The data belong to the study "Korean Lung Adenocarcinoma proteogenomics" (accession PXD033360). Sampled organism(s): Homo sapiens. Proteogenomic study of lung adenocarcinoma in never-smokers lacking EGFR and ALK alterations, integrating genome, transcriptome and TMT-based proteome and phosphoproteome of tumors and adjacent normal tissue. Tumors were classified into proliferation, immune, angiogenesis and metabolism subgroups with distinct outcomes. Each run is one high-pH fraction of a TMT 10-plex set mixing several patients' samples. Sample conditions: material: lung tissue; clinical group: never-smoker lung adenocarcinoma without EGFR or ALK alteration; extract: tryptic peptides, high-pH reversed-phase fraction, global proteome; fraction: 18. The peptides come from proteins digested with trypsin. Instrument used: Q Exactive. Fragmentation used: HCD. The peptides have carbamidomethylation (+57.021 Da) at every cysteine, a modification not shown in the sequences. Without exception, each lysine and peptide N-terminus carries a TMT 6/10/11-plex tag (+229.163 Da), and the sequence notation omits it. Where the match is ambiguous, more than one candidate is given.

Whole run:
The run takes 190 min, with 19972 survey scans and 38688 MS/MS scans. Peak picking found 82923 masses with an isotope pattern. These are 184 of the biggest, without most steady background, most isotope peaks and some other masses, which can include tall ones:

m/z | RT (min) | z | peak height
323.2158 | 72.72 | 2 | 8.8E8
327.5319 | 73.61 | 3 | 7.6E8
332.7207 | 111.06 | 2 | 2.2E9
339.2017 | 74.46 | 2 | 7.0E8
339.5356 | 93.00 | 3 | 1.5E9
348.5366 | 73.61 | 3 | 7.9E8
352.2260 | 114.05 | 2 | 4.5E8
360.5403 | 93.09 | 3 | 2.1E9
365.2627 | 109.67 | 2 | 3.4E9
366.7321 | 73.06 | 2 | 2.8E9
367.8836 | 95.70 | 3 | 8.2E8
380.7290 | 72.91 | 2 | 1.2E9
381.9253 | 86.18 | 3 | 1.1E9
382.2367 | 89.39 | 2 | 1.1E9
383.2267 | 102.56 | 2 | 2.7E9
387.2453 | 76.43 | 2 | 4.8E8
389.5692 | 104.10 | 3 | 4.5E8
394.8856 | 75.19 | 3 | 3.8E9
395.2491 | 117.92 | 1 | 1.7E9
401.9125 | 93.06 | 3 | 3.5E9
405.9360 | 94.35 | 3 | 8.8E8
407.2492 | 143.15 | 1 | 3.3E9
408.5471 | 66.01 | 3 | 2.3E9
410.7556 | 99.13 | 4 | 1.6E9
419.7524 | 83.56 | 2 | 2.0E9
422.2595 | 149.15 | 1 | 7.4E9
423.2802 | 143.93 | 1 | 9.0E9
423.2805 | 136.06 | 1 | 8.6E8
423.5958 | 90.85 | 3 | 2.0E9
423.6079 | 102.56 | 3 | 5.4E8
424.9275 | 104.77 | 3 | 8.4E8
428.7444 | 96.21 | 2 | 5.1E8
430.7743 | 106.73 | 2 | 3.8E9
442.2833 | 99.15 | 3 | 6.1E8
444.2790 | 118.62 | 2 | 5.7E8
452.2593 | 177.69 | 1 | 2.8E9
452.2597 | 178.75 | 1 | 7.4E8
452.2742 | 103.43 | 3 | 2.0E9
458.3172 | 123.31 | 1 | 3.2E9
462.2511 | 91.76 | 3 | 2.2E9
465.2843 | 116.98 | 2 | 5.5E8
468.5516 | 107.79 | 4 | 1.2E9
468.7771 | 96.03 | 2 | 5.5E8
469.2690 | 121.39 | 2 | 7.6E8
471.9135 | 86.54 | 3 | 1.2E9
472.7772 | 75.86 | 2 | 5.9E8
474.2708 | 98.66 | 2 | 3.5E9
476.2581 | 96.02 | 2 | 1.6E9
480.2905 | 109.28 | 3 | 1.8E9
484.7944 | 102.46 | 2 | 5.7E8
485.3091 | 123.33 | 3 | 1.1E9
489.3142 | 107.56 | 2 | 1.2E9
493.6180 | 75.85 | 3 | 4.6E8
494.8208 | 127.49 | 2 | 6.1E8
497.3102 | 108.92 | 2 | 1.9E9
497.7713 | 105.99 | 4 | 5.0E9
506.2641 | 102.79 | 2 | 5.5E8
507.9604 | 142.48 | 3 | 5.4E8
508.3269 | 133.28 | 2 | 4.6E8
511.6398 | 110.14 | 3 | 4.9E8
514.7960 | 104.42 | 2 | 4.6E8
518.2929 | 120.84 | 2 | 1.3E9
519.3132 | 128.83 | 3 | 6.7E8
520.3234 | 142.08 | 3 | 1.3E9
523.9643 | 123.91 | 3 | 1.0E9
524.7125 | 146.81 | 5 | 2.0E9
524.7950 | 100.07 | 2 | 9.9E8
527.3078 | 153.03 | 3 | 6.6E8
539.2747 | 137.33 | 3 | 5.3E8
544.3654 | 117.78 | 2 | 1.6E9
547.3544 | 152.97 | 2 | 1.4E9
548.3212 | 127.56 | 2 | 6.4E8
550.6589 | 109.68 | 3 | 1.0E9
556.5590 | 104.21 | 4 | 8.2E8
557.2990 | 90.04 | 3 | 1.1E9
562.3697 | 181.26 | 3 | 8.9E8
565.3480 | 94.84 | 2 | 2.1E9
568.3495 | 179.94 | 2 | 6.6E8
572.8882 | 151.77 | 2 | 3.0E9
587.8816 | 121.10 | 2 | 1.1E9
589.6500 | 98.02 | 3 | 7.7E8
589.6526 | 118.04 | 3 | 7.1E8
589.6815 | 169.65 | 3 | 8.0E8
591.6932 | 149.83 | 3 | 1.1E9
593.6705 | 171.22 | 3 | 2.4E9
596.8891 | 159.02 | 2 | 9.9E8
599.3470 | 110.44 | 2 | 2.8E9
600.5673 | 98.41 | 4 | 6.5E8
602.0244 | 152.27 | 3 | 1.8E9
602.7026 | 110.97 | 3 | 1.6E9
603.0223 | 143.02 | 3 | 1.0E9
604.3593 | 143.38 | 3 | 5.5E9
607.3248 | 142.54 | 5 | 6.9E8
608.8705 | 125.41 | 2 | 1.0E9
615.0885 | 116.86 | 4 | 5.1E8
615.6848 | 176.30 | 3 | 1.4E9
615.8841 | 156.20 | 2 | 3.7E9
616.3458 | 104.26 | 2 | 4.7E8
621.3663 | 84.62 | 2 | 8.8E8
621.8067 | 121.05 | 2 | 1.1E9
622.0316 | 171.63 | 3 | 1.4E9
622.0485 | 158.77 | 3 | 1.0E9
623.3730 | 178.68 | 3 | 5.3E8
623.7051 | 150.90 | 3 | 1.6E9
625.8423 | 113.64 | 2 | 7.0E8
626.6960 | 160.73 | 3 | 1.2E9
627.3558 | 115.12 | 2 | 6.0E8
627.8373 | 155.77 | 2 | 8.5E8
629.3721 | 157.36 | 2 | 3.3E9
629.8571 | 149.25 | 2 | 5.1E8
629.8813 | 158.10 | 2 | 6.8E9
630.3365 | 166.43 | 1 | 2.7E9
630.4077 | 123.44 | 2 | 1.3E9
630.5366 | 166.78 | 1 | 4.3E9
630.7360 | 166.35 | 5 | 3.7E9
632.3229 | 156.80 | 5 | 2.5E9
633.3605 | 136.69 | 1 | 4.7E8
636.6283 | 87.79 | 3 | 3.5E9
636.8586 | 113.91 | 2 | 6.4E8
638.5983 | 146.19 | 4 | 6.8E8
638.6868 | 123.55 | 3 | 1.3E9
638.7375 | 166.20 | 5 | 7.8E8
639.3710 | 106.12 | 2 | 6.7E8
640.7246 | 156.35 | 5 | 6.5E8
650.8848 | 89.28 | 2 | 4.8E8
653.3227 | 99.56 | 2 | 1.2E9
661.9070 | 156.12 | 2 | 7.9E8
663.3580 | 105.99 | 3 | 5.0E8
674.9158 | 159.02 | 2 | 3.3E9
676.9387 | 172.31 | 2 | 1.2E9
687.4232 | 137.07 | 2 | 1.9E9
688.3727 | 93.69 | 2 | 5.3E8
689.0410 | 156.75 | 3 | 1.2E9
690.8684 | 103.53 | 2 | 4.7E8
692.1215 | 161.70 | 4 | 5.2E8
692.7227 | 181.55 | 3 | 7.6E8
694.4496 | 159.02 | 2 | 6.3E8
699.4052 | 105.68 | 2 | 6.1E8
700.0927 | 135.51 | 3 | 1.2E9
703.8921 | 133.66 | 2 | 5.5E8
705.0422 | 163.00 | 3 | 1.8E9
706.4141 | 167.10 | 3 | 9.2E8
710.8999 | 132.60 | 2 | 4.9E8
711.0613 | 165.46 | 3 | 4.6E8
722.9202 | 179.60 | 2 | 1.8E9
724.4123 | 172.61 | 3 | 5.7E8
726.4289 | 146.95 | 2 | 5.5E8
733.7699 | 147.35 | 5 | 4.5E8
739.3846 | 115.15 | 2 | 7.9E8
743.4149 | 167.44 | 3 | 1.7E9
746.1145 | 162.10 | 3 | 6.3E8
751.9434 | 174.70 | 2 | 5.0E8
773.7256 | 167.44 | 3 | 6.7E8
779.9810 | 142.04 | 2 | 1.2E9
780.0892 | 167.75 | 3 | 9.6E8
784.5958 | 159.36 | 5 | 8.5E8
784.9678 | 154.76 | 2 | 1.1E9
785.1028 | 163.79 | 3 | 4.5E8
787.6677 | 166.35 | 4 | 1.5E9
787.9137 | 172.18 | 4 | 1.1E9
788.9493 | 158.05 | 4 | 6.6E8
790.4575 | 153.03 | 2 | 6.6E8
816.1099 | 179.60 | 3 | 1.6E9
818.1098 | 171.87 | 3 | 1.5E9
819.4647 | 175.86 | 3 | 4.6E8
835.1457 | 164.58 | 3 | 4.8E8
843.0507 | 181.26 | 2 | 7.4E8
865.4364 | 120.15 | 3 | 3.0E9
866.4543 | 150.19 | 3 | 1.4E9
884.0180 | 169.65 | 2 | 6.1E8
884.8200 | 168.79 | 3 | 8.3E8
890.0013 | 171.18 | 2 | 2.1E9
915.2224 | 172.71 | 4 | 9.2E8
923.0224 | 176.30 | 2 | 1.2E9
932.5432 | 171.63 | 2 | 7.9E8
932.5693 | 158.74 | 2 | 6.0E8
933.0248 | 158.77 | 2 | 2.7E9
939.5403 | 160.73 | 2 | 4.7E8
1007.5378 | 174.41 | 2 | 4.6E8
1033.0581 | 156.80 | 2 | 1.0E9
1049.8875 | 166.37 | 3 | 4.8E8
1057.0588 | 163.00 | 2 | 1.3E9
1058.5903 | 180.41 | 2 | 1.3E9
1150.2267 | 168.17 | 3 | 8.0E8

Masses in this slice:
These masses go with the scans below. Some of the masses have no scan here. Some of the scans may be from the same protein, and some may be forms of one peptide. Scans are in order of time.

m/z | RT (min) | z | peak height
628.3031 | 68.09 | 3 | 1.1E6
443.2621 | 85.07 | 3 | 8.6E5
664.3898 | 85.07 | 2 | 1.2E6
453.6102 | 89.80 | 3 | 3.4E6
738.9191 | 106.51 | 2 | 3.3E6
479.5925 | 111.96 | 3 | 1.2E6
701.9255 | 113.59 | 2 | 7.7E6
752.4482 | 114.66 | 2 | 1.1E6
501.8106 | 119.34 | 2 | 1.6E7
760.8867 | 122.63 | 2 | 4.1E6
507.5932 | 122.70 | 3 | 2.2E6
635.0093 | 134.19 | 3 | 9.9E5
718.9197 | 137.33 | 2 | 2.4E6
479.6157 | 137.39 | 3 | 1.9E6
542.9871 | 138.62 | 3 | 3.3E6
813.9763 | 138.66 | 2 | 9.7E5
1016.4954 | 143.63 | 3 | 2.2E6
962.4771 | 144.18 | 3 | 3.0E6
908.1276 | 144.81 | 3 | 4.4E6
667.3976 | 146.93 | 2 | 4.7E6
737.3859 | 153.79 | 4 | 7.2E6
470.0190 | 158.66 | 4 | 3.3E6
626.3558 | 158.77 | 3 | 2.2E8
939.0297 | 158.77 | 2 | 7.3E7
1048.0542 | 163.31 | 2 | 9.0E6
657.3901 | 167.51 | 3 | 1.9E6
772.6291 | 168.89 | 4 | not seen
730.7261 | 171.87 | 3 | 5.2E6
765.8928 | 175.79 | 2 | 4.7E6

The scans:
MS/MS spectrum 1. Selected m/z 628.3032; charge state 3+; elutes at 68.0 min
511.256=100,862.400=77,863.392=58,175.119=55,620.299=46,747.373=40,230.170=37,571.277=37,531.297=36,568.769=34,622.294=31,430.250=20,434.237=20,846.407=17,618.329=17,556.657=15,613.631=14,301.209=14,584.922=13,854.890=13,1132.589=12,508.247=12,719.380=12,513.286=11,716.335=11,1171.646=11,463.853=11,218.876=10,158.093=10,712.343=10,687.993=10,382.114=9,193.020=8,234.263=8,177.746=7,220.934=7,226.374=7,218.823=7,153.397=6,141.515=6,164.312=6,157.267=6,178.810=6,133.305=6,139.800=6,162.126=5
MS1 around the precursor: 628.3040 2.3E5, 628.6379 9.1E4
Identified fragments: 175.119 y1 +R, 434.237 y4 +TTG, 620.299 y6 +GE, 511.256 y10²⁺, 568.769 y11²⁺ +D, 301.209 b1 +A, 430.250 b2 +E, 531.297 b3 +T, 618.329 b4 +S, 747.373 b5 +E, 862.400 b6 +D, 854.890 b15²⁺, 158.093 y1-NH3, 846.407 y8-NH3, 513.286 b3-H2O, 716.335 b12-H2O²⁺, 719.380 a5, 622.294 parent-H2O³⁺, 230.170 whole tag
Ranking:
#1 AETSEDSASRGETTGR	near certain, 99%
From: Zinc finger protein with KRAB and SCAN domains 1 (ZKSCAN1, P17029)

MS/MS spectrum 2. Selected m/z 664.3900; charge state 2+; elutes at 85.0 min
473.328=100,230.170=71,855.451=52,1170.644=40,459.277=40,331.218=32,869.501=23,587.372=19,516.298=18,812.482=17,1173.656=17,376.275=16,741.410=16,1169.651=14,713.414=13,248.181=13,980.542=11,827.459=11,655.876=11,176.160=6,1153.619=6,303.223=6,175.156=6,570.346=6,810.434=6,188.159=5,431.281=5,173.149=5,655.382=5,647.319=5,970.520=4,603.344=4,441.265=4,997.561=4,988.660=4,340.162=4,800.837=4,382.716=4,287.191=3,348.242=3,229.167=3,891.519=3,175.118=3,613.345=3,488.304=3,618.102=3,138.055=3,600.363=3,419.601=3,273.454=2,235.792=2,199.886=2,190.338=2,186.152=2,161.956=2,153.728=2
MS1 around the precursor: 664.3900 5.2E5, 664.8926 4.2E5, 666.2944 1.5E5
Identified fragments: 376.275 y1 +K, 473.328 y2 +P, 587.372 y3 +N, 812.482 y5 +PQ, 869.501 y6 +G, 997.561 y7 +Q, 331.218 b1 +T, 459.277 b2 +Q, 516.298 b3 +G, 613.345 b4 +P, 741.410 b5 +Q, 855.451 b6 +N, 570.346 y3-NH3, 980.542 y7-NH3, 441.265 b2-H2O, 303.223 a1, 431.281 a2, 488.304 a3, 713.414 a5, 827.459 a6, 655.382 parent-H2O²⁺, 655.876 parent-NH3²⁺, 340.162 int(PQN), 230.170 whole tag
Ranking:
#1 TQGPQNPK	near certain, 99%
From: Acyl-coenzyme A thioesterase 9, mitochondrial (ACOT9, Q9Y305)

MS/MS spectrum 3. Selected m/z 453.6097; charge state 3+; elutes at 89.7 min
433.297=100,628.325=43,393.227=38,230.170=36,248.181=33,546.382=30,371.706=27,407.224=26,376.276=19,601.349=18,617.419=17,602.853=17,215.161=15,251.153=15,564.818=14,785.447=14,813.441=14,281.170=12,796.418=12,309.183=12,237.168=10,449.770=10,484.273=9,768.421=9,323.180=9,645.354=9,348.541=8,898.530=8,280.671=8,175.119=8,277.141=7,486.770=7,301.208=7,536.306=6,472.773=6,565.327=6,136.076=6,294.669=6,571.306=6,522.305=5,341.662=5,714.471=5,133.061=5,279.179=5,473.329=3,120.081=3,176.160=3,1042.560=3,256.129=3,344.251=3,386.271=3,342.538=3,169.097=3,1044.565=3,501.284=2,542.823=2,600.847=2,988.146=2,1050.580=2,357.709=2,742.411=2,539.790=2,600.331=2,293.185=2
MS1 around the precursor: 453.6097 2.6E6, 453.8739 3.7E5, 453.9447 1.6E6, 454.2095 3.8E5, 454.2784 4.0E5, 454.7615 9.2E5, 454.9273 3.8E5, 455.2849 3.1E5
Identified fragments: 376.276 y1 +K, 433.297 y2 +G, 546.382 y3 +I, 617.419 y4 +A, 714.471 y5 +P, 386.271 b1 +R, 251.153 b2²⁺ +D, 294.669 b3²⁺ +S, 645.354 b4 +G, 323.180 b4²⁺, 742.411 b5 +P, 371.706 b5²⁺, 813.441 b6 +A, 407.224 b6²⁺, 484.273 b2-NH3, 571.306 b3-NH3, 628.325 b4-NH3, 796.418 b6-NH3, 785.447 a6, 169.097 int(PA), 230.170 whole tag
Ranking:
#1 RDSGPAIGK	near certain, 99%
From: Zinc finger protein with KRAB and SCAN domains 1 (ZKSCAN1, P17029)

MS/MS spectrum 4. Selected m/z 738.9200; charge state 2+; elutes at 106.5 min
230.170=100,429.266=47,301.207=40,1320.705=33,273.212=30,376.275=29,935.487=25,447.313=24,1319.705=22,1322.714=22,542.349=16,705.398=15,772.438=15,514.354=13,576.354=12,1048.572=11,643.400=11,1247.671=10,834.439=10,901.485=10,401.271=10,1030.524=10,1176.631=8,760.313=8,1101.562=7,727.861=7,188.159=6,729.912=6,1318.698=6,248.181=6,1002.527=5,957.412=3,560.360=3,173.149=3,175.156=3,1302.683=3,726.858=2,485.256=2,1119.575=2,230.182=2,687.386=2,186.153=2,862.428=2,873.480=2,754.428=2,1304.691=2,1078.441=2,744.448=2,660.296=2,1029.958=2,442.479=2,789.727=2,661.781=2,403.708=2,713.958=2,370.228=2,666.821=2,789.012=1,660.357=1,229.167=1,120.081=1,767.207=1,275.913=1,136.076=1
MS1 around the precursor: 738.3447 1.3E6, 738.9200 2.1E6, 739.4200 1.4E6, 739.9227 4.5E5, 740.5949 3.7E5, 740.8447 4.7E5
Identified fragments: 376.275 y1 +K, 447.313 y2 +A, 576.354 y3 +E, 705.398 y4 +E, 834.439 y5 +E, 935.487 y6 +T, 1048.572 y7 +I, 1176.631 y8 +Q, 301.207 b1 +A, 429.266 b2 +Q, 542.349 b3 +I, 643.400 b4 +T, 772.438 b5 +E, 901.485 b6 +E, 1030.524 b7 +E, 1101.562 b8 +A, 687.386 y4-H2O, 754.428 b5-H2O, 273.212 a1, 401.271 a2, 514.354 a3, 744.448 a5, 1002.527 a7, 729.912 parent-H2O²⁺, 230.170 whole tag
Ranking:
#1 AQITEEEAK	near certain, 99%
From: Merlin (NF2, P35240)

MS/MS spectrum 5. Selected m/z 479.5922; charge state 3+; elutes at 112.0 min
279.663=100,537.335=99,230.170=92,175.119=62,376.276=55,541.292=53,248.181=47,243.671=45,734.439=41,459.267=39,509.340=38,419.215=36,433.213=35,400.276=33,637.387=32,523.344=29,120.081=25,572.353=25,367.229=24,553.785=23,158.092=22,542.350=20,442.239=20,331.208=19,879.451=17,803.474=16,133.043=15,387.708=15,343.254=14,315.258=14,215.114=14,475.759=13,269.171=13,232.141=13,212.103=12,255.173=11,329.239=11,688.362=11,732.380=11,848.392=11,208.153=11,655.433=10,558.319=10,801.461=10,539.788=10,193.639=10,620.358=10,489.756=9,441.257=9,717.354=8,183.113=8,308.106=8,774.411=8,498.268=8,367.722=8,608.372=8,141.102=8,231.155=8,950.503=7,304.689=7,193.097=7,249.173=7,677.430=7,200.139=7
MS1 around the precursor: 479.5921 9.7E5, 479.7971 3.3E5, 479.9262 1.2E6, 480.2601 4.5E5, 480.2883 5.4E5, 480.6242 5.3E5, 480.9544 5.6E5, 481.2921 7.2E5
Identified fragments: 175.119 y1 +R, 232.141 y2 +G, 331.208 y3 +V, 459.267 y4 +Q, 572.353 y5 +I, 732.380 y6 +C, 879.451 y7 +F, 193.639 b1²⁺ +R, 558.319 b3 +GD, 279.663 b3²⁺, 433.213 b5²⁺ +FC, 489.756 b6²⁺ +I, 553.785 b7²⁺ +Q, 158.092 y1-NH3, 215.114 y2-NH3, 441.257 y4-H2O, 442.239 y4-NH3, 541.292 b3-NH3, 688.362 b4-NH3, 848.392 b5-NH3, 120.081 immonium F, 133.043 immonium C(cam), 230.170 whole tag
Ranking:
#1 RGDFCIQVGR	near certain, 99%
From: Isoform 3 of Nucleoside diphosphate kinase B (NME2, P22392-2) (or a close relative)

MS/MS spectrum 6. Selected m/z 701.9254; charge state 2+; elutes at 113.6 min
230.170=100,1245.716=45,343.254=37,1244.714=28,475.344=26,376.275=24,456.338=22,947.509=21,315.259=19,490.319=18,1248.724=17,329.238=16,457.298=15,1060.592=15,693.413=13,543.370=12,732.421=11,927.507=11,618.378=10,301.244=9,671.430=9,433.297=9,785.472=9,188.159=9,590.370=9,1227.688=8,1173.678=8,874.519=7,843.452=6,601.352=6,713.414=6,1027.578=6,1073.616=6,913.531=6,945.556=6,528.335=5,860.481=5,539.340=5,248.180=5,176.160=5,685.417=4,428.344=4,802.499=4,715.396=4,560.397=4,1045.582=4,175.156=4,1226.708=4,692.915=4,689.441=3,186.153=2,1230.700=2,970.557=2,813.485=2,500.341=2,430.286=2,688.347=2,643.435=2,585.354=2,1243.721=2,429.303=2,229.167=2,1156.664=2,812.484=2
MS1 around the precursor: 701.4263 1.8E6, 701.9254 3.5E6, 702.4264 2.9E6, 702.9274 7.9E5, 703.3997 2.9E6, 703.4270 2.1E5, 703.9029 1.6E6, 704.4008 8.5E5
Identified fragments: 376.275 y1 +K, 433.297 y2 +G, 490.319 y3 +G, 618.378 y4 +Q, 732.421 y5 +N, 860.481 y6 +Q, 947.509 y7 +S, 1060.592 y8 +L, 343.254 b1 +L, 456.338 b2 +L, 543.370 b3 +S, 671.430 b4 +Q, 785.472 b5 +N, 913.531 b6 +Q, 970.557 b7 +G, 1027.578 b8 +G, 601.352 y4-NH3, 715.396 y5-NH3, 843.452 y6-NH3, 315.259 a1, 428.344 a2, 643.435 a4, 692.915 parent-H2O²⁺, 693.413 parent-NH3²⁺, 230.170 whole tag
Ranking:
#1 LLSQNQGGK	near certain, 99%
From: Glutathione S-transferase P (GSTP1, P09211)

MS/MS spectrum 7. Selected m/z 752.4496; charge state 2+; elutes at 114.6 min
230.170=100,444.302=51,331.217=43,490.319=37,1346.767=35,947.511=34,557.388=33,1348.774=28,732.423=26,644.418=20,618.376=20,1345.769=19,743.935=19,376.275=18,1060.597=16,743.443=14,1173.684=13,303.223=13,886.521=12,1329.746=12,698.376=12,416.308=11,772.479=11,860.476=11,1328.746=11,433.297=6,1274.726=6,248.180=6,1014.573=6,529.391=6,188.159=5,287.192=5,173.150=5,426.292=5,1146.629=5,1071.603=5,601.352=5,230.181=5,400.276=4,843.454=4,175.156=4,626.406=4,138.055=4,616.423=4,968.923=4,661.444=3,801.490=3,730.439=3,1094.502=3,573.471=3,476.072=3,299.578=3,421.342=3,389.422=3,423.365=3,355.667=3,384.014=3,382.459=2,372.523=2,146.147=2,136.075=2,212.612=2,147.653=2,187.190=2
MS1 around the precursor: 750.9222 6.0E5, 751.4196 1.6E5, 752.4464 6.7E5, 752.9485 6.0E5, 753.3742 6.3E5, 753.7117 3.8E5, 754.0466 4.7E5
Against scan 6, the neutral mass is about 101.05 Da heavier. The peaks in common include scan 6's y1, y2, y3, y4, y5, y6, y7 and y8. Shifted by that mass: that scan's b1 to 444.302 (b2 here), b2 to 557.388 (b3 here), b3 to 644.418 (b4 here), b4 to 772.479 (b5 here), b5 to 886.521 (b6 here).
Identified fragments: 376.275 y1 +K, 433.297 y2 +G, 490.319 y3 +G, 618.376 y4 +Q, 732.423 y5 +N, 860.476 y6 +Q, 947.511 y7 +S, 1060.597 y8 +L, 1173.684 y9 +L, 331.217 b1 +T, 444.302 b2 +L, 557.388 b3 +L, 644.418 b4 +S, 772.479 b5 +Q, 886.521 b6 +N, 1014.573 b7 +Q, 1071.603 b8 +G, 601.352 y4-NH3, 843.454 y6-NH3, 426.292 b2-H2O, 626.406 b4-H2O, 303.223 a1, 416.308 a2, 529.391 a3, 616.423 a4, 743.443 parent-H2O²⁺, 743.935 parent-NH3²⁺, 230.170 whole tag
Ranking:
#1 TLLSQNQGGK	near certain, 99%
From: Glutathione S-transferase P (GSTP1, P09211)

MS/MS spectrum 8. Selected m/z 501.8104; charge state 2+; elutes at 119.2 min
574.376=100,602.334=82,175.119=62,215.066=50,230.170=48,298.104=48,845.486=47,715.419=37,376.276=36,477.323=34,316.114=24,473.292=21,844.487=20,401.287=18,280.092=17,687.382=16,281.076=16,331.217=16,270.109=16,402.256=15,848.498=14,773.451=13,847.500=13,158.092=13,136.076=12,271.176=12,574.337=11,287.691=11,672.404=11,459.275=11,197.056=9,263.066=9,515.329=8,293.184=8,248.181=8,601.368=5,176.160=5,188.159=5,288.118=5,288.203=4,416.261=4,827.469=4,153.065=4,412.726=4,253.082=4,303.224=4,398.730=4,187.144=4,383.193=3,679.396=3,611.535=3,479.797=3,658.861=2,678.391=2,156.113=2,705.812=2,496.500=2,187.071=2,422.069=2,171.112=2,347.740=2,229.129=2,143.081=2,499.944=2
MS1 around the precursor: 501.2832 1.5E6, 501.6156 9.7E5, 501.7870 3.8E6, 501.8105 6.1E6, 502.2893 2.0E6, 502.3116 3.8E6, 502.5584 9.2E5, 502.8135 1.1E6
Identified fragments: 175.119 y1 +R, 288.203 y2 +I, 401.287 y3 +I, 601.368 y5 +EA, 672.404 y6 +A, 331.217 b1 +T, 402.256 b2 +A, 602.334 b4 +EA, 715.419 b5 +I, 158.092 y1-NH3, 271.176 y2-NH3, 303.224 a1, 574.337 a4, 230.170 whole tag
Ranking:
#1 TAEAIIR	likely, 75%
#2 TAEALLR	long shot, 10%
#3 TAAEIIR	long shot, 5%
From: Centrosomal protein of 170 kDa (CEP170, Q5SW79) (or a close relative)

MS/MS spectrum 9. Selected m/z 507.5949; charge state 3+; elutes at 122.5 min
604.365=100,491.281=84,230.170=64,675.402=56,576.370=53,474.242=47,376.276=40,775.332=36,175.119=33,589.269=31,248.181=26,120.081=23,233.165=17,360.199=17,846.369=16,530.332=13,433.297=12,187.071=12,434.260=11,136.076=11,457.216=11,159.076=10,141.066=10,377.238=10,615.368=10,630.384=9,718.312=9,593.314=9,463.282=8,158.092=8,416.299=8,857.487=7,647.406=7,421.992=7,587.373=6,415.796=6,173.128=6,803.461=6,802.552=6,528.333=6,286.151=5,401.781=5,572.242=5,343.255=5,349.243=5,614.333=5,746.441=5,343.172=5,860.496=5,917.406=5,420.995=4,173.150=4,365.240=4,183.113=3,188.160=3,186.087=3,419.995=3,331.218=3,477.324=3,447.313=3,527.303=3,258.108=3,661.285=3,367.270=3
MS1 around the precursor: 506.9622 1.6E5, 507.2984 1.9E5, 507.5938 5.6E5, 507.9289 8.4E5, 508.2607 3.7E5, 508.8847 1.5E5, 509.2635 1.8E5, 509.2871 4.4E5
Identified fragments: 175.119 y1 +R, 360.199 y3 +GQ, 474.242 y4 +N, 589.269 y5 +D, 718.312 y6 +E, 775.332 y7 +G, 846.369 y8 +A, 917.406 y9 +A, 377.238 b1 +F, 434.260 b2 +G, 491.281 b3 +G, 604.365 b4 +L, 675.402 b5 +A, 746.441 b6 +A, 803.461 b7 +G, 158.092 y1-NH3, 286.151 y2-NH3, 343.172 y3-NH3, 457.216 y4-NH3, 572.242 y5-NH3, 349.243 a1, 463.282 a3, 576.370 a4, 647.406 a5, 159.076 int(GE-CO), 186.087 int(GQ), 187.071 int(GE), 258.108 int(AGE), 120.081 immonium F, 230.170 whole tag
Ranking:
#1 FGGLAAGEDNGQR	near certain, 99%
From: Alkyldihydroxyacetonephosphate synthase, peroxisomal (AGPS, O00116)

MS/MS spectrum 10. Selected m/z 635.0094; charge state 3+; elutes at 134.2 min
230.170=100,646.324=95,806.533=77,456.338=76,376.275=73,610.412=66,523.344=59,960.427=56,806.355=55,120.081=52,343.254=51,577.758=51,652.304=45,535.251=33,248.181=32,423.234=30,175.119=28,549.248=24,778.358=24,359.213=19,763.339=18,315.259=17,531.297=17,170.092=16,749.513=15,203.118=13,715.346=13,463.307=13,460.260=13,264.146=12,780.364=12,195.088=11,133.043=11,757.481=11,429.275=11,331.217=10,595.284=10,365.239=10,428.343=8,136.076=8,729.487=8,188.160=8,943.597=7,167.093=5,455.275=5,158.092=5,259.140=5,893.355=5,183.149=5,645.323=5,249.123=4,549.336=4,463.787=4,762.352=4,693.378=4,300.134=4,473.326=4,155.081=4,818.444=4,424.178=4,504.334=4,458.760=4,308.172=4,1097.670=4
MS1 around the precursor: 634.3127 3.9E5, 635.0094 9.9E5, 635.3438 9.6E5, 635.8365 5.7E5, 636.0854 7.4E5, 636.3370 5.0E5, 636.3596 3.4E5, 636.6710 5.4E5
Identified fragments: 376.275 y1 +K, 523.344 y2 +F, 749.513 y4 +LL, 806.533 y5 +G, 943.597 y6 +H, 1097.670 y8 +PG, 549.336 y8²⁺, 359.213 b1 +E, 460.260 b2 +T, 531.297 b3 +A, 646.324 b4 +D, 806.355 b5 +C, 960.427 b7 +PG, 549.248 b8²⁺ +H, 577.758 b9²⁺ +G, 463.787 y6-NH3²⁺, 331.217 a1, 778.358 a5, 155.081 int(PG), 167.093 int(GH-CO), 195.088 int(GH), 308.172 int(HGL), 120.081 immonium F, 133.043 immonium C(cam), 230.170 whole tag
Ranking:
#1 ETADCPGHGLLFK	near certain, 99%
From: tRNA-dihydrouridine(16/17) synthase [NAD(P)(+)]-like (DUS1L, Q6P1R4)

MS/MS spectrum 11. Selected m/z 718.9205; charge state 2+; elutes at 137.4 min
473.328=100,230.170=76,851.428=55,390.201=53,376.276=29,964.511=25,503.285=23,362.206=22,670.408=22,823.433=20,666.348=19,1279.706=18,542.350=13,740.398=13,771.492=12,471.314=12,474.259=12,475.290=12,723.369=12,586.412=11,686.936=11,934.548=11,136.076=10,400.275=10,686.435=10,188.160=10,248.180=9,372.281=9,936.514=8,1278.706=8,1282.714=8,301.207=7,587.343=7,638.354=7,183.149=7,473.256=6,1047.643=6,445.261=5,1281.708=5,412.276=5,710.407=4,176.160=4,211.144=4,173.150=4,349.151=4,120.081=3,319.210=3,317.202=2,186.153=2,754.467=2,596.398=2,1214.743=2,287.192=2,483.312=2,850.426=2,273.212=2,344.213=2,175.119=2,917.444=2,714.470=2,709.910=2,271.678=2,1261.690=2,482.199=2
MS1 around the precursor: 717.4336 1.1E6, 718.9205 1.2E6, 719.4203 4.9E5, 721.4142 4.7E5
Identified fragments: 376.276 y1 +K, 473.328 y2 +P, 586.412 y3 +L, 714.470 y4 +Q, 771.492 y5 +G, 934.548 y6 +Y, 1047.643 y7 +L, 390.201 b1 +C, 503.285 b2 +L, 666.348 b3 +Y, 723.369 b4 +G, 851.428 b5 +Q, 964.511 b6 +L, 754.467 y5-NH3, 362.206 a1, 475.290 a2, 638.354 a3, 823.433 a5, 936.514 a6, 709.910 parent-H2O²⁺, 710.407 parent-NH3²⁺, 183.149 int(LP-CO), 211.144 int(LP), 349.151 int(YGQ), 136.076 immonium Y, 230.170 whole tag
Ranking:
#1 CLYGQLPK	near certain, 99%
From: Glutathione S-transferase P (GSTP1, P09211)

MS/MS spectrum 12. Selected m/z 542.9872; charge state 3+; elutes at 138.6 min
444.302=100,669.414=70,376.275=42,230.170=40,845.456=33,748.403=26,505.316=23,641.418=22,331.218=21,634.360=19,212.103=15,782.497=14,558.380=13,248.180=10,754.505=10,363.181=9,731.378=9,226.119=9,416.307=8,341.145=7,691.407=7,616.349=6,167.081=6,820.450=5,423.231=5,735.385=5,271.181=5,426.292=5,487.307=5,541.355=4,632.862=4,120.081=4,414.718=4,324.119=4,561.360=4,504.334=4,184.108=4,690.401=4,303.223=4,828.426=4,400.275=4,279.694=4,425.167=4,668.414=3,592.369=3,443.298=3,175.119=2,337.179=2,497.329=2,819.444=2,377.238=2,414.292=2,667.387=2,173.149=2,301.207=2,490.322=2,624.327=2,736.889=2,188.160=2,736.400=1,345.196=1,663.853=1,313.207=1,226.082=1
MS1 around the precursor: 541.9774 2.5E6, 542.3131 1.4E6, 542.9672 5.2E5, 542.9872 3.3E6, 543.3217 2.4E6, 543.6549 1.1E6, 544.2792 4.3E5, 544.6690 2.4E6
Identified fragments: 376.275 y1 +K, 505.316 y2 +E, 634.360 y3 +E, 748.403 y4 +N, 845.456 y5 +P, 423.231 y5²⁺, 331.218 b1 +T, 444.302 b2 +L, 541.355 b3 +P, 669.414 b4 +Q, 782.497 b5 +L, 487.307 y2-H2O, 616.349 y3-H2O, 731.378 y4-NH3, 828.426 y5-NH3, 414.718 y5-NH3²⁺, 426.292 b2-H2O, 303.223 a1, 416.307 a2, 641.418 a4, 754.505 a5, 184.108 int(PN-CO), 212.103 int(PN), 226.119 int(PQ), 341.145 int(PNE), 230.170 whole tag
Ranking:
#1 TLPQLPNEEK	near certain, 99%
From: Centrosomal protein of 170 kDa (CEP170, Q5SW79)
Further peaks fit a co-eluting peptide: FIAEEAAASGAK [z=3] - 490.322 b2, 504.334 y3, 561.360 b3, 690.401 b4, 819.444 b5

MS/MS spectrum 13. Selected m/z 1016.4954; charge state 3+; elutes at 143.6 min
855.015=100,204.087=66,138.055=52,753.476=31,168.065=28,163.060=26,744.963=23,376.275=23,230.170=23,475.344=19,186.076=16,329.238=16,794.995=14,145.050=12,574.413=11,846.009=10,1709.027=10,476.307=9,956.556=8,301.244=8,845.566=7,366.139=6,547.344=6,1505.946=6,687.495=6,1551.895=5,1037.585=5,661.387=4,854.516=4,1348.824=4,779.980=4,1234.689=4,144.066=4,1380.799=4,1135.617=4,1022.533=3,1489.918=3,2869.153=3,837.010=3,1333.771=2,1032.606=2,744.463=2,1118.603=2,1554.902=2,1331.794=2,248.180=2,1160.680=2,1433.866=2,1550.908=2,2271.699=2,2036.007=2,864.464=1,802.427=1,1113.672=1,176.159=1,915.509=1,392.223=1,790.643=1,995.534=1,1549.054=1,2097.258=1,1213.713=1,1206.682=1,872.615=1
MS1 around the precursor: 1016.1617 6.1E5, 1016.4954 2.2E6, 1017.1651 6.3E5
Identified fragments: 376.275 y1 +K, 475.344 y2 +V, 574.413 y3 +V, 687.495 y4 +L, 845.566 y6 +GT, 329.238 b1 +V, 476.307 b2 +F, 547.344 b3 +A, 661.387 b4 +N, 1160.680 y9-NH3, 802.427 b6-NH3, 915.509 b7-NH3, 301.244 a1, 138.055 HexNAc fragment oxonium, 144.066 HexNAc fragment oxonium, 168.065 HexNAc-2H2O oxonium, 186.076 HexNAc-H2O oxonium, 204.087 HexNAc oxonium, 366.139 HexHexNAc oxonium, 753.476 Y0²⁺, 855.015 Y1²⁺, 956.556 Y2²⁺, 1037.585 Y3²⁺, 1118.603 Y4²⁺, 1505.946 Y0, 1709.027 Y1, 230.170 whole tag
Ranking:
#1 VFAN(HexNAc2Hex7)GTLVVK with an M+1 precursor	very likely, 90%
From: Matrix-remodeling-associated protein 5 (MXRA5, Q9NR99)

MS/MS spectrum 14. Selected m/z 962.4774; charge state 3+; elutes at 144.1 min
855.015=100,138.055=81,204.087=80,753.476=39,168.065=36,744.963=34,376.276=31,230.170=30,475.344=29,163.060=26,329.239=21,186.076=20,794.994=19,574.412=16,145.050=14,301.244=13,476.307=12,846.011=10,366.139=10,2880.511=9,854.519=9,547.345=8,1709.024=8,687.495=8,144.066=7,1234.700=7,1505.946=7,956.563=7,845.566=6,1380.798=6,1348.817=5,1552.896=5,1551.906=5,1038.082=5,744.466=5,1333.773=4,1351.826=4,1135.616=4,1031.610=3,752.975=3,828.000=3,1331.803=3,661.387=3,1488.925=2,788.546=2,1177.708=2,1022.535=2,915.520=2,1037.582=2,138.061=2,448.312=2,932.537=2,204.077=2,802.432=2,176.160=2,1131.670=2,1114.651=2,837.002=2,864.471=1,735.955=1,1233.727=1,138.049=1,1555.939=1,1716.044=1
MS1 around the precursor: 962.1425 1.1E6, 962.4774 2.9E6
Identified fragments: 376.276 y1 +K, 475.344 y2 +V, 574.412 y3 +V, 687.495 y4 +L, 788.546 y5 +T, 845.566 y6 +G, 1177.708 y9 +FAN, 329.239 b1 +V, 476.307 b2 +F, 547.345 b3 +A, 661.387 b4 +N, 932.537 b7 +GTL, 1031.610 b8 +V, 802.432 b6-NH3, 915.520 b7-NH3, 301.244 a1, 448.312 a2, 138.055 HexNAc fragment oxonium, 144.066 HexNAc fragment oxonium, 168.065 HexNAc-2H2O oxonium, 186.076 HexNAc-H2O oxonium, 204.087 HexNAc oxonium, 366.139 HexHexNAc oxonium, 753.476 Y0²⁺, 855.015 Y1²⁺, 956.563 Y2²⁺, 1037.582 Y3²⁺, 1505.946 Y0, 1709.024 Y1, 230.170 whole tag, 1038.082 Y3²⁺ isotope
Ranking:
#1 VFAN(HexNAc2Hex6)GTLVVK with an M+1 precursor	very likely, 90%
From: Matrix-remodeling-associated protein 5 (MXRA5, Q9NR99)

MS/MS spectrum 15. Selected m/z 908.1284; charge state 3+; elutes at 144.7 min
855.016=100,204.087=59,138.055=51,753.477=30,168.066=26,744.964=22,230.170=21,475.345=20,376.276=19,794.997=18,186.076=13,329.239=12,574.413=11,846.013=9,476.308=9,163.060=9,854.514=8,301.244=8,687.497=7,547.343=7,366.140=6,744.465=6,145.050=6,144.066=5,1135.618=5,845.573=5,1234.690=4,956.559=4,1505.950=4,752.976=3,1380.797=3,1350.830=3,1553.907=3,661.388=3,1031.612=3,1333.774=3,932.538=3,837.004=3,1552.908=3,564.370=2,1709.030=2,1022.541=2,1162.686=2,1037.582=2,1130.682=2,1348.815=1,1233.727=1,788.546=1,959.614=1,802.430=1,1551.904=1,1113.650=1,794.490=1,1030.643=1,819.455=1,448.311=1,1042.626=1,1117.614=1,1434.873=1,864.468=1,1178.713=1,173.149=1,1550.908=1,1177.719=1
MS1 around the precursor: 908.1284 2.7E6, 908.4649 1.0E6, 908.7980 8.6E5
Identified fragments: 376.276 y1 +K, 475.345 y2 +V, 574.413 y3 +V, 687.497 y4 +L, 788.546 y5 +T, 845.573 y6 +G, 959.614 y7 +N, 1030.643 y8 +A, 1177.719 y9 +F, 329.239 b1 +V, 476.308 b2 +F, 547.343 b3 +A, 661.388 b4 +N, 819.455 b6 +GT, 932.538 b7 +L, 1031.612 b8 +V, 1130.682 b9 +V, 802.430 b6-NH3, 1113.650 b9-NH3, 301.244 a1, 448.311 a2, 138.055 HexNAc fragment oxonium, 144.066 HexNAc fragment oxonium, 168.066 HexNAc-2H2O oxonium, 186.076 HexNAc-H2O oxonium, 204.087 HexNAc oxonium, 366.140 HexHexNAc oxonium, 753.477 Y0²⁺, 855.016 Y1²⁺, 956.559 Y2²⁺, 1037.582 Y3²⁺, 1505.950 Y0, 1709.030 Y1, 230.170 whole tag, 1178.713 y9 isotope
Ranking:
#1 VFAN(HexNAc2Hex5)GTLVVK	very likely, 90%
From: Matrix-remodeling-associated protein 5 (MXRA5, Q9NR99)

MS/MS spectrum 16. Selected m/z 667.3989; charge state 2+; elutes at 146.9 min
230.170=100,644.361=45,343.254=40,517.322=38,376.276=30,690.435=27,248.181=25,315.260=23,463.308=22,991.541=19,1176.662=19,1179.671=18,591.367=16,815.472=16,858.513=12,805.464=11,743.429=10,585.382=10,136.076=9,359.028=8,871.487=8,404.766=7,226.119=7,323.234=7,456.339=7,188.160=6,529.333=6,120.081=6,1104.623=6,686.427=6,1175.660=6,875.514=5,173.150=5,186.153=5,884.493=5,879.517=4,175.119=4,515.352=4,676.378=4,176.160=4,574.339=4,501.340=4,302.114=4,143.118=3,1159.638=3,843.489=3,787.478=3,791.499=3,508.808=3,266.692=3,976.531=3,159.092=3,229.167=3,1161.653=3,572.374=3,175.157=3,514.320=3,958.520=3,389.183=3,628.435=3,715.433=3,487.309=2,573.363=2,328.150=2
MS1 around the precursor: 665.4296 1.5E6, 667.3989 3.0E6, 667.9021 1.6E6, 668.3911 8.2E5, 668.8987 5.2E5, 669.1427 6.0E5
Identified fragments: 376.276 y1 +K, 463.308 y2 +S, 591.367 y3 +Q, 690.435 y4 +V, 805.464 y5 +D, 991.541 y6 +W, 343.254 b1 +L, 529.333 b2 +W, 644.361 b3 +D, 743.429 b4 +V, 871.487 b5 +Q, 958.520 b6 +S, 574.339 y3-NH3, 315.260 a1, 501.340 a2, 715.433 a4, 843.489 a5, 159.092 immonium W, 230.170 whole tag
Ranking:
#1 LWDVQSK	near certain, 99%
From: WD repeat-containing protein 18 (WDR18, Q9BV38)

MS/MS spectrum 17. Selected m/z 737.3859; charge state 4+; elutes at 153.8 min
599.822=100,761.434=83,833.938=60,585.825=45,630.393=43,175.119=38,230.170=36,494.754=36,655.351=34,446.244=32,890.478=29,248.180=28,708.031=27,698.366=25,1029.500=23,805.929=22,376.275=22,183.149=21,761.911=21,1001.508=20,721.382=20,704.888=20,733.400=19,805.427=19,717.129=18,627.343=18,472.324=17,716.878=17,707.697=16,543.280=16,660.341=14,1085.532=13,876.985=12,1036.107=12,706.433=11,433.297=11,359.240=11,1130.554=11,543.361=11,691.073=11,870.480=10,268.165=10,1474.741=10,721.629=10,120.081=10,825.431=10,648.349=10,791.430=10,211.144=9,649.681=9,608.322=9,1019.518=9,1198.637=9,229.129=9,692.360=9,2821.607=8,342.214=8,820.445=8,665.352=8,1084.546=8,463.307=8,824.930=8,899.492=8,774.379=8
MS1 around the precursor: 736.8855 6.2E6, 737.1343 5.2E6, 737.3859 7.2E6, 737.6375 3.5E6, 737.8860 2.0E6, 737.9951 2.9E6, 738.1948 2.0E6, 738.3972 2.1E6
Identified fragments: 175.119 y1 +R, 359.240 y3 +LA, 472.324 y4 +L, 543.361 y5 +A, 630.393 y6 +S, 761.434 y7 +M, 890.478 y8 +E, 1019.518 y9 +E, 446.244 b2 +TD, 494.754 b8²⁺, 543.280 b9²⁺ +P, 1198.637 b10 +L, 599.822 b10²⁺, 648.349 b11²⁺ +P, 704.888 b12²⁺ +L, 733.400 b13²⁺ +G, 761.911 b14²⁺ +G, 805.427 b15²⁺ +S, 833.938 b16²⁺ +G, 229.129 y2-NH3, 342.214 y3-NH3, 1001.508 y9-H2O, 824.930 b16-H2O²⁺, 825.431 b16-NH3²⁺, 183.149 int(PL-CO), 211.144 int(PL), 268.165 int(GPL), 230.170 whole tag, 805.929 b15²⁺ isotope
Ranking:
#1 TDTGRGNGPLPLGGSGLM(ox)EEMSALLAR with an M+1 precursor	very likely, 90%
From: Protein enabled homolog (ENAH, Q8N8S7)

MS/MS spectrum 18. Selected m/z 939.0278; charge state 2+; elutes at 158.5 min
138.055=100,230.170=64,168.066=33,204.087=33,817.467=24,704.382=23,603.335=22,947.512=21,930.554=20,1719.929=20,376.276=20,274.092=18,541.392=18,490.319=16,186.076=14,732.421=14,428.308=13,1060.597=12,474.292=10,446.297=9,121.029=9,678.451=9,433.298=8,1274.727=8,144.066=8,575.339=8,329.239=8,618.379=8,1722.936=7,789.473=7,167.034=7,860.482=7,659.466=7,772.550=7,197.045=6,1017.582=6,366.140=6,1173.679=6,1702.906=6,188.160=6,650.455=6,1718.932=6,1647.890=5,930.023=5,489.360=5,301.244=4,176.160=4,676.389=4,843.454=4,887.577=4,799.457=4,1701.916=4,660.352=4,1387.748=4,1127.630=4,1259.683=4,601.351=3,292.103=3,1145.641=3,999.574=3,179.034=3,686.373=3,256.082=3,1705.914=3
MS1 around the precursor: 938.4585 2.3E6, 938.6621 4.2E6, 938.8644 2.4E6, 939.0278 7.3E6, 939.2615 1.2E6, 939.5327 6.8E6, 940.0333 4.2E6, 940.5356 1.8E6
Relative to scan 7, the neutral mass is about 373.16 Da heavier. Shared peaks include scan 7's y2, y3, y4, y5, y6, y7, y8 and y9. Moved by the same mass: that scan's b1 to 704.382 (b4 here), b2 to 817.467 (b5 here), b3 to 930.554 (b6 here), b4 to 1017.582 (b7 here), b5 to 1145.641 (b8 here).
Identified fragments: 376.276 y1 +K, 433.298 y2 +G, 490.319 y3 +G, 618.379 y4 +Q, 732.421 y5 +N, 860.482 y6 +Q, 947.512 y7 +S, 1060.597 y8 +L, 1173.679 y9 +L, 1274.727 y10 +T, 474.292 b2 +PF, 603.335 b3 +E, 704.382 b4 +T, 817.467 b5 +L, 930.554 b6 +L, 1017.582 b7 +S, 1145.641 b8 +Q, 1259.683 b9 +N, 1387.748 b10 +Q, 601.351 y4-NH3, 843.454 y6-NH3, 686.373 b4-H2O, 799.457 b5-H2O, 999.574 b7-H2O, 1127.630 b8-H2O, 446.297 a2, 575.339 a3, 676.389 a4, 789.473 a5, 930.023 parent-H2O²⁺, 230.170 whole tag
Ranking:
#1 PFETLLSQNQGGK	near certain, 99%
From: Glutathione S-transferase P (GSTP1, P09211)

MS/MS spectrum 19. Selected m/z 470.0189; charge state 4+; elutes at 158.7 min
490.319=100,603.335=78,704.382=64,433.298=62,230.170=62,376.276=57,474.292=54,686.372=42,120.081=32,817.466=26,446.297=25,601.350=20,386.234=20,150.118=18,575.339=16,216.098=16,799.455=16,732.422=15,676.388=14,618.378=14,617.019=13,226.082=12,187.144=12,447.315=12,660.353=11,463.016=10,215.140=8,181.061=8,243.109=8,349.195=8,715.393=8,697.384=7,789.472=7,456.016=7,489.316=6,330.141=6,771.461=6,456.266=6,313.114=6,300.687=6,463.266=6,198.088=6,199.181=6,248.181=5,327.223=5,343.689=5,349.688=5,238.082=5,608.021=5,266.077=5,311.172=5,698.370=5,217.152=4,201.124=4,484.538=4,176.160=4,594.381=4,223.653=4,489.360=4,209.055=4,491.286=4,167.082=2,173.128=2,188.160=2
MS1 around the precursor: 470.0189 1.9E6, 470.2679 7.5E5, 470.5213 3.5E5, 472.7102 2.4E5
Same neutral mass as scan 18, at another charge and at about the same time. Recurring here: that scan's b3, b4, b5, y1, y2, y3, y4 and y5.
Identified fragments: 376.276 y1 +K, 433.298 y2 +G, 217.152 y2²⁺, 490.319 y3 +G, 618.378 y4 +Q, 732.422 y5 +N, 327.223 b1 +P, 474.292 b2 +F, 603.335 b3 +E, 704.382 b4 +T, 817.466 b5 +L, 601.350 y4-NH3, 715.393 y5-NH3, 686.372 b4-H2O, 799.455 b5-H2O, 446.297 a2, 575.339 a3, 676.388 a4, 789.472 a5, 173.128 int(LS-CO), 187.144 int(TL-CO), 198.088 int(SQ-H2O), 201.124 int(LS), 215.140 int(TL), 216.098 int(SQ), 243.109 int(QN), 330.141 int(SQN), 120.081 immonium F, 230.170 whole tag
Ranking:
#1 PFETLLSQNQGGK	near certain, 99%
From: Glutathione S-transferase P (GSTP1, P09211)

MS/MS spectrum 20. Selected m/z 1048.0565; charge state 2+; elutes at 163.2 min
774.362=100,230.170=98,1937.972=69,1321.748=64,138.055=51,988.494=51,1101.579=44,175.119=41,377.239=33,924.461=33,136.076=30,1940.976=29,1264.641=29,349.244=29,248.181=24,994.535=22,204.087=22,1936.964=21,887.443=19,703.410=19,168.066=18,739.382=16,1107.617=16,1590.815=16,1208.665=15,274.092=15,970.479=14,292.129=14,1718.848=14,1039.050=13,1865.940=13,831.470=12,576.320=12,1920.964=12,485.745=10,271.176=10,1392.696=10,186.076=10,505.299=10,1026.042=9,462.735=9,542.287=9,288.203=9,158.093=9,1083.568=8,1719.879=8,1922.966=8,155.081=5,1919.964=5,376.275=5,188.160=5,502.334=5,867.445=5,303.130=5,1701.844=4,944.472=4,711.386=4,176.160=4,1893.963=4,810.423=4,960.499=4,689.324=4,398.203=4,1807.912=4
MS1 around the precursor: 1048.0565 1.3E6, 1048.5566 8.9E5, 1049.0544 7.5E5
Identified fragments: 175.119 y1 +R, 288.203 y2 +L, 502.334 y4 +TI, 703.410 y6 +SN, 831.470 y7 +Q, 994.535 y8 +Y, 1107.617 y9 +L, 1208.665 y10 +T, 1321.748 y11 +L, 1590.815 y14 +DGD(-h2o), 377.239 b1 +F, 505.299 b2 +Q, 774.362 b5 +DGD(-h2o), 887.443 b6 +L, 988.494 b7 +T, 1101.579 b8 +L, 1264.641 b9 +Y, 1392.696 b10 +Q, 1807.912 b14, 158.093 y1-NH3, 271.176 y2-NH3, 1701.844 y15-NH3, 970.479 b7-H2O, 1083.568 b8-H2O, 349.244 a1, 960.499 a7, 1039.050 parent-H2O²⁺, 292.129 int(YQ), 303.130 int(SNT), 136.076 immonium Y, 230.170 whole tag
Ranking:
#1 FQDGD(-h2o)LTLYQSNTILR	toss-up, 45%
#2 FQD(-h2o)GDLTLYQSNTILR	toss-up, 45%
From: Glutathione S-transferase P (GSTP1, P09211)

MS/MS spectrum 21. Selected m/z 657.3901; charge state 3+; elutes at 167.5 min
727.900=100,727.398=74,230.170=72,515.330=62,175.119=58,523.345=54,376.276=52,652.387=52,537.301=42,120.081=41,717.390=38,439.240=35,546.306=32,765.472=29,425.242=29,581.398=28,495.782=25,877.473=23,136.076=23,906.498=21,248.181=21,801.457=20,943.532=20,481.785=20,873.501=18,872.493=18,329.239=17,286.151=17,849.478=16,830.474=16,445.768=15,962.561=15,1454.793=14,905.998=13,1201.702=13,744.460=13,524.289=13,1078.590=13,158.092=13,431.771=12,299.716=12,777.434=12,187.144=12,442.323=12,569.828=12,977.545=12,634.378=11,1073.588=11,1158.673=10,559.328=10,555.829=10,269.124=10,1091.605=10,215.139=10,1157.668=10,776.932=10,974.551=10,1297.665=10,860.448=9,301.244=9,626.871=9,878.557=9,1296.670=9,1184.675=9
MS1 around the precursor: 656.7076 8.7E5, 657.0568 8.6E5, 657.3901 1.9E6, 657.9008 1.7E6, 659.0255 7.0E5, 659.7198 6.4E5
Identified fragments: 376.276 y1 +K, 523.345 y2 +F, 652.387 y3 +E, 765.472 y4 +L, 878.557 y5 +L, 877.473 b6, 439.240 b6²⁺, 495.782 b7²⁺ +I, 1091.605 b8 +T, 546.306 b8²⁺, 634.378 y3-H2O, 860.448 b6-NH3, 1073.588 b8-H2O, 537.301 b8-H2O²⁺, 849.478 a6, 120.081 immonium F, 230.170 whole tag
Ranking:
#1 RDFTGAITLLEFK with an M+1 precursor	very likely, 90%

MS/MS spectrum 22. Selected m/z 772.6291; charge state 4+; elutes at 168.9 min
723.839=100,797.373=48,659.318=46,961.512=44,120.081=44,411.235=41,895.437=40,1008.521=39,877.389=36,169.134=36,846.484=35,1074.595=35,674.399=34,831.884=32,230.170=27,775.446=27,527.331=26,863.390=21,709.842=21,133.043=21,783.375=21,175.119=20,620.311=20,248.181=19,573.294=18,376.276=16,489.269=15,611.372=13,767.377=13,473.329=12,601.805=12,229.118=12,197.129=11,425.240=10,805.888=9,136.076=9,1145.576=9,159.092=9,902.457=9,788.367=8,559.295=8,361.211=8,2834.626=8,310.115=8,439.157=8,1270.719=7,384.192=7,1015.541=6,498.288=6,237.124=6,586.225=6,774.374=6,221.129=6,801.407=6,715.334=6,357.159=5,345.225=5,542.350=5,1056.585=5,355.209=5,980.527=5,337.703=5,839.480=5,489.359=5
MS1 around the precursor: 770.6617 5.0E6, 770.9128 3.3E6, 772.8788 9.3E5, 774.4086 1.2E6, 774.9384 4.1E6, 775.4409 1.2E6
Identified fragments: 175.119 y1 +R, 345.225 y3 +VA, 774.374 y20³⁺, 361.211 b1 +M, 489.269 b2 +Q, 620.311 b3 +M, 767.377 b4 +F, 895.437 b5 +Q, 1008.521 b6 +L, 1145.576 b7 +H, 573.294 b7²⁺, 601.805 b8²⁺ +G, 659.318 b9²⁺ +D, 723.839 b10²⁺ +E, 797.373 b11²⁺ +F, 877.389 b12²⁺ +C, 527.331 y5-CH4SO, 674.399 y6-CH4SO, 775.446 y7-CH4SO, 846.484 y8-CH4SO, 961.512 y9-CH4SO, 1074.595 y10-CH4SO, 1270.719 y12-CH4SO, 788.367 b11-H2O²⁺, 980.527 a6, 169.134 int(PV-CO), 197.129 int(PV), 229.118 int(LD), 310.115 int(HGD), 357.159 int(CPV), 425.240 int(PVLD), 439.157 int(HGDE), 120.081 immonium F, 133.043 immonium C(cam), 230.170 whole tag
Ranking:
#1 MQMFQLHGDEFCPVLDATFVM(ox)VAR	very likely, 90%
From: Acyl-coenzyme A thioesterase 9, mitochondrial (ACOT9, Q9Y305)

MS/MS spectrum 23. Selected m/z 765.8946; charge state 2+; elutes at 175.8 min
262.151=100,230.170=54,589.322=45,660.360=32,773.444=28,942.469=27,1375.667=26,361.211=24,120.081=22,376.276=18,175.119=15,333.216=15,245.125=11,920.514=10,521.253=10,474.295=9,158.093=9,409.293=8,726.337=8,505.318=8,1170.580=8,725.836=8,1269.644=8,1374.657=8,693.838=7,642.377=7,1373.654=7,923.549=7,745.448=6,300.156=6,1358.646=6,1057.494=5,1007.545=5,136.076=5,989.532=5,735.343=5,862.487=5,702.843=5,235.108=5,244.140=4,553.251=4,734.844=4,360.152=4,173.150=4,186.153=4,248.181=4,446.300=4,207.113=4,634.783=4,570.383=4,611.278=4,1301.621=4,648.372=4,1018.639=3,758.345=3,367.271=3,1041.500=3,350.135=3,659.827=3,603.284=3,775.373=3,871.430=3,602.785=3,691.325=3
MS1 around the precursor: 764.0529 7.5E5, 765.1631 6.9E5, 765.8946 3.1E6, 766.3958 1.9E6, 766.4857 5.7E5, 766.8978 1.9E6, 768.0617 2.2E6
Identified fragments: 175.119 y1 +R, 262.151 y2 +S, 611.278 y5 +SFD, 758.345 y6 +F, 871.430 y7 +L, 942.469 y8 +A, 1057.494 y9 +D, 1170.580 y10 +I, 361.211 b1 +M, 474.295 b2 +I, 589.322 b3 +D, 660.360 b4 +A, 773.444 b5 +L, 920.514 b6 +F, 1007.545 b7 +S, 1269.644 b9 +FD, 158.093 y1-NH3, 244.140 y2-H2O, 245.125 y2-NH3, 360.152 y3-NH3, 989.532 b7-H2O, 333.216 a1, 446.300 a2, 745.448 a5, 207.113 int(FS-CO), 235.108 int(FS), 300.156 int(IDA), 350.135 int(SFD), 120.081 immonium F, 230.170 whole tag
Ranking:
#1 MIDALFSFDSR	near certain, 99%
From: Matrix-remodeling-associated protein 5 (MXRA5, Q9NR99)

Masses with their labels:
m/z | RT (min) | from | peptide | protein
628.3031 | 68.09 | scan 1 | AETSEDSASRGETTGR | ZKSCAN1
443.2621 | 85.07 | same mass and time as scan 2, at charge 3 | TQGPQNPK | ACOT9
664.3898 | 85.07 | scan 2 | TQGPQNPK | ACOT9
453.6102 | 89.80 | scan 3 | RDSGPAIGK | ZKSCAN1
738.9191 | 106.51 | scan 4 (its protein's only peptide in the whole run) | AQITEEEAK | NF2 (rests on one peptide)
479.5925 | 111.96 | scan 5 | RGDFCIQVGR | NME2 (or a close relative)
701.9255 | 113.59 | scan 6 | LLSQNQGGK | GSTP1
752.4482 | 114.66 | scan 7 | TLLSQNQGGK | GSTP1
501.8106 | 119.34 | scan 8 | TAEAIIR (I or L uncertain) | CEP170 (or a close relative)
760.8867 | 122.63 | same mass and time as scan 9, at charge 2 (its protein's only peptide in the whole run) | FGGLAAGEDNGQR | AGPS (rests on one peptide)
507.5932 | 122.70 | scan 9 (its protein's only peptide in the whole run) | FGGLAAGEDNGQR | AGPS (rests on one peptide)
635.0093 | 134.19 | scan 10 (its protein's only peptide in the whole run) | ETADCPGHGLLFK | DUS1L (rests on one peptide)
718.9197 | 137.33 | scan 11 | CLYGQLPK | GSTP1
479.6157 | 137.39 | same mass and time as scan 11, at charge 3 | CLYGQLPK | GSTP1
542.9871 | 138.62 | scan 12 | TLPQLPNEEK | CEP170
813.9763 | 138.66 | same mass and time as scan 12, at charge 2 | TLPQLPNEEK | CEP170
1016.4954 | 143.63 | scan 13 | VFAN(HexNAc2Hex7)GTLVVK with an M+1 precursor | MXRA5
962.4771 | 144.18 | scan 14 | VFAN(HexNAc2Hex6)GTLVVK with an M+1 precursor | MXRA5
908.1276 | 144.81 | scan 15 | VFAN(HexNAc2Hex5)GTLVVK | MXRA5
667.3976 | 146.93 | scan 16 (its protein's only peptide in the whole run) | LWDVQSK | WDR18 (rests on one peptide)
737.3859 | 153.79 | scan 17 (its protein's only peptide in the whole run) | TDTGRGNGPLPLGGSGLM(ox)EEMSALLAR with an M+1 precursor | ENAH (rests on one peptide)
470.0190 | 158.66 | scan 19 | PFETLLSQNQGGK | GSTP1
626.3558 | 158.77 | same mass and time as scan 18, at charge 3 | PFETLLSQNQGGK | GSTP1
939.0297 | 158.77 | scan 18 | PFETLLSQNQGGK | GSTP1
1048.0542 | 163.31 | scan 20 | FQDGD(-h2o)LTLYQSNTILR (site uncertain) | GSTP1
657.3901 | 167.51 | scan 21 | RDFTGAITLLEFK with an M+1 precursor | -
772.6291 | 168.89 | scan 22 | MQMFQLHGDEFCPVLDATFVM(ox)VAR | ACOT9
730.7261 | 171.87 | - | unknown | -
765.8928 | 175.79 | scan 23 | MIDALFSFDSR | MXRA5

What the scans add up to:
- Scans 1 and 3: 2 peptides of Zinc finger protein with KRAB and SCAN domains 1 (ZKSCAN1, P17029). These scans cover residues 281-296 and 328-336 of its 563 residues.
- Scans 2 and 22: 2 peptides of Acyl-coenzyme A thioesterase 9, mitochondrial (ACOT9, Q9Y305). These scans cover residues 23-30 and 183-206 of its 439 residues.
- Scans 6, 7, 11, 18, 19 and 20: 5 peptides of Glutathione S-transferase P (GSTP1, P09211). These scans cover residues 48-71 and 129-141 of its 210 residues.
- Scans 8 and 12: 2 peptides of Centrosomal protein of 170 kDa (CEP170, Q5SW79). These scans cover residues 644-653 and 1180-1186 of its 1584 residues. 1 of the peptides could also come from a close relative.
- Scans 13, 14, 15 and 23: 2 peptides of Matrix-remodeling-associated protein 5 (MXRA5, Q9NR99). These scans cover residues 2187-2197 and 2200-2209 of its 2828 residues.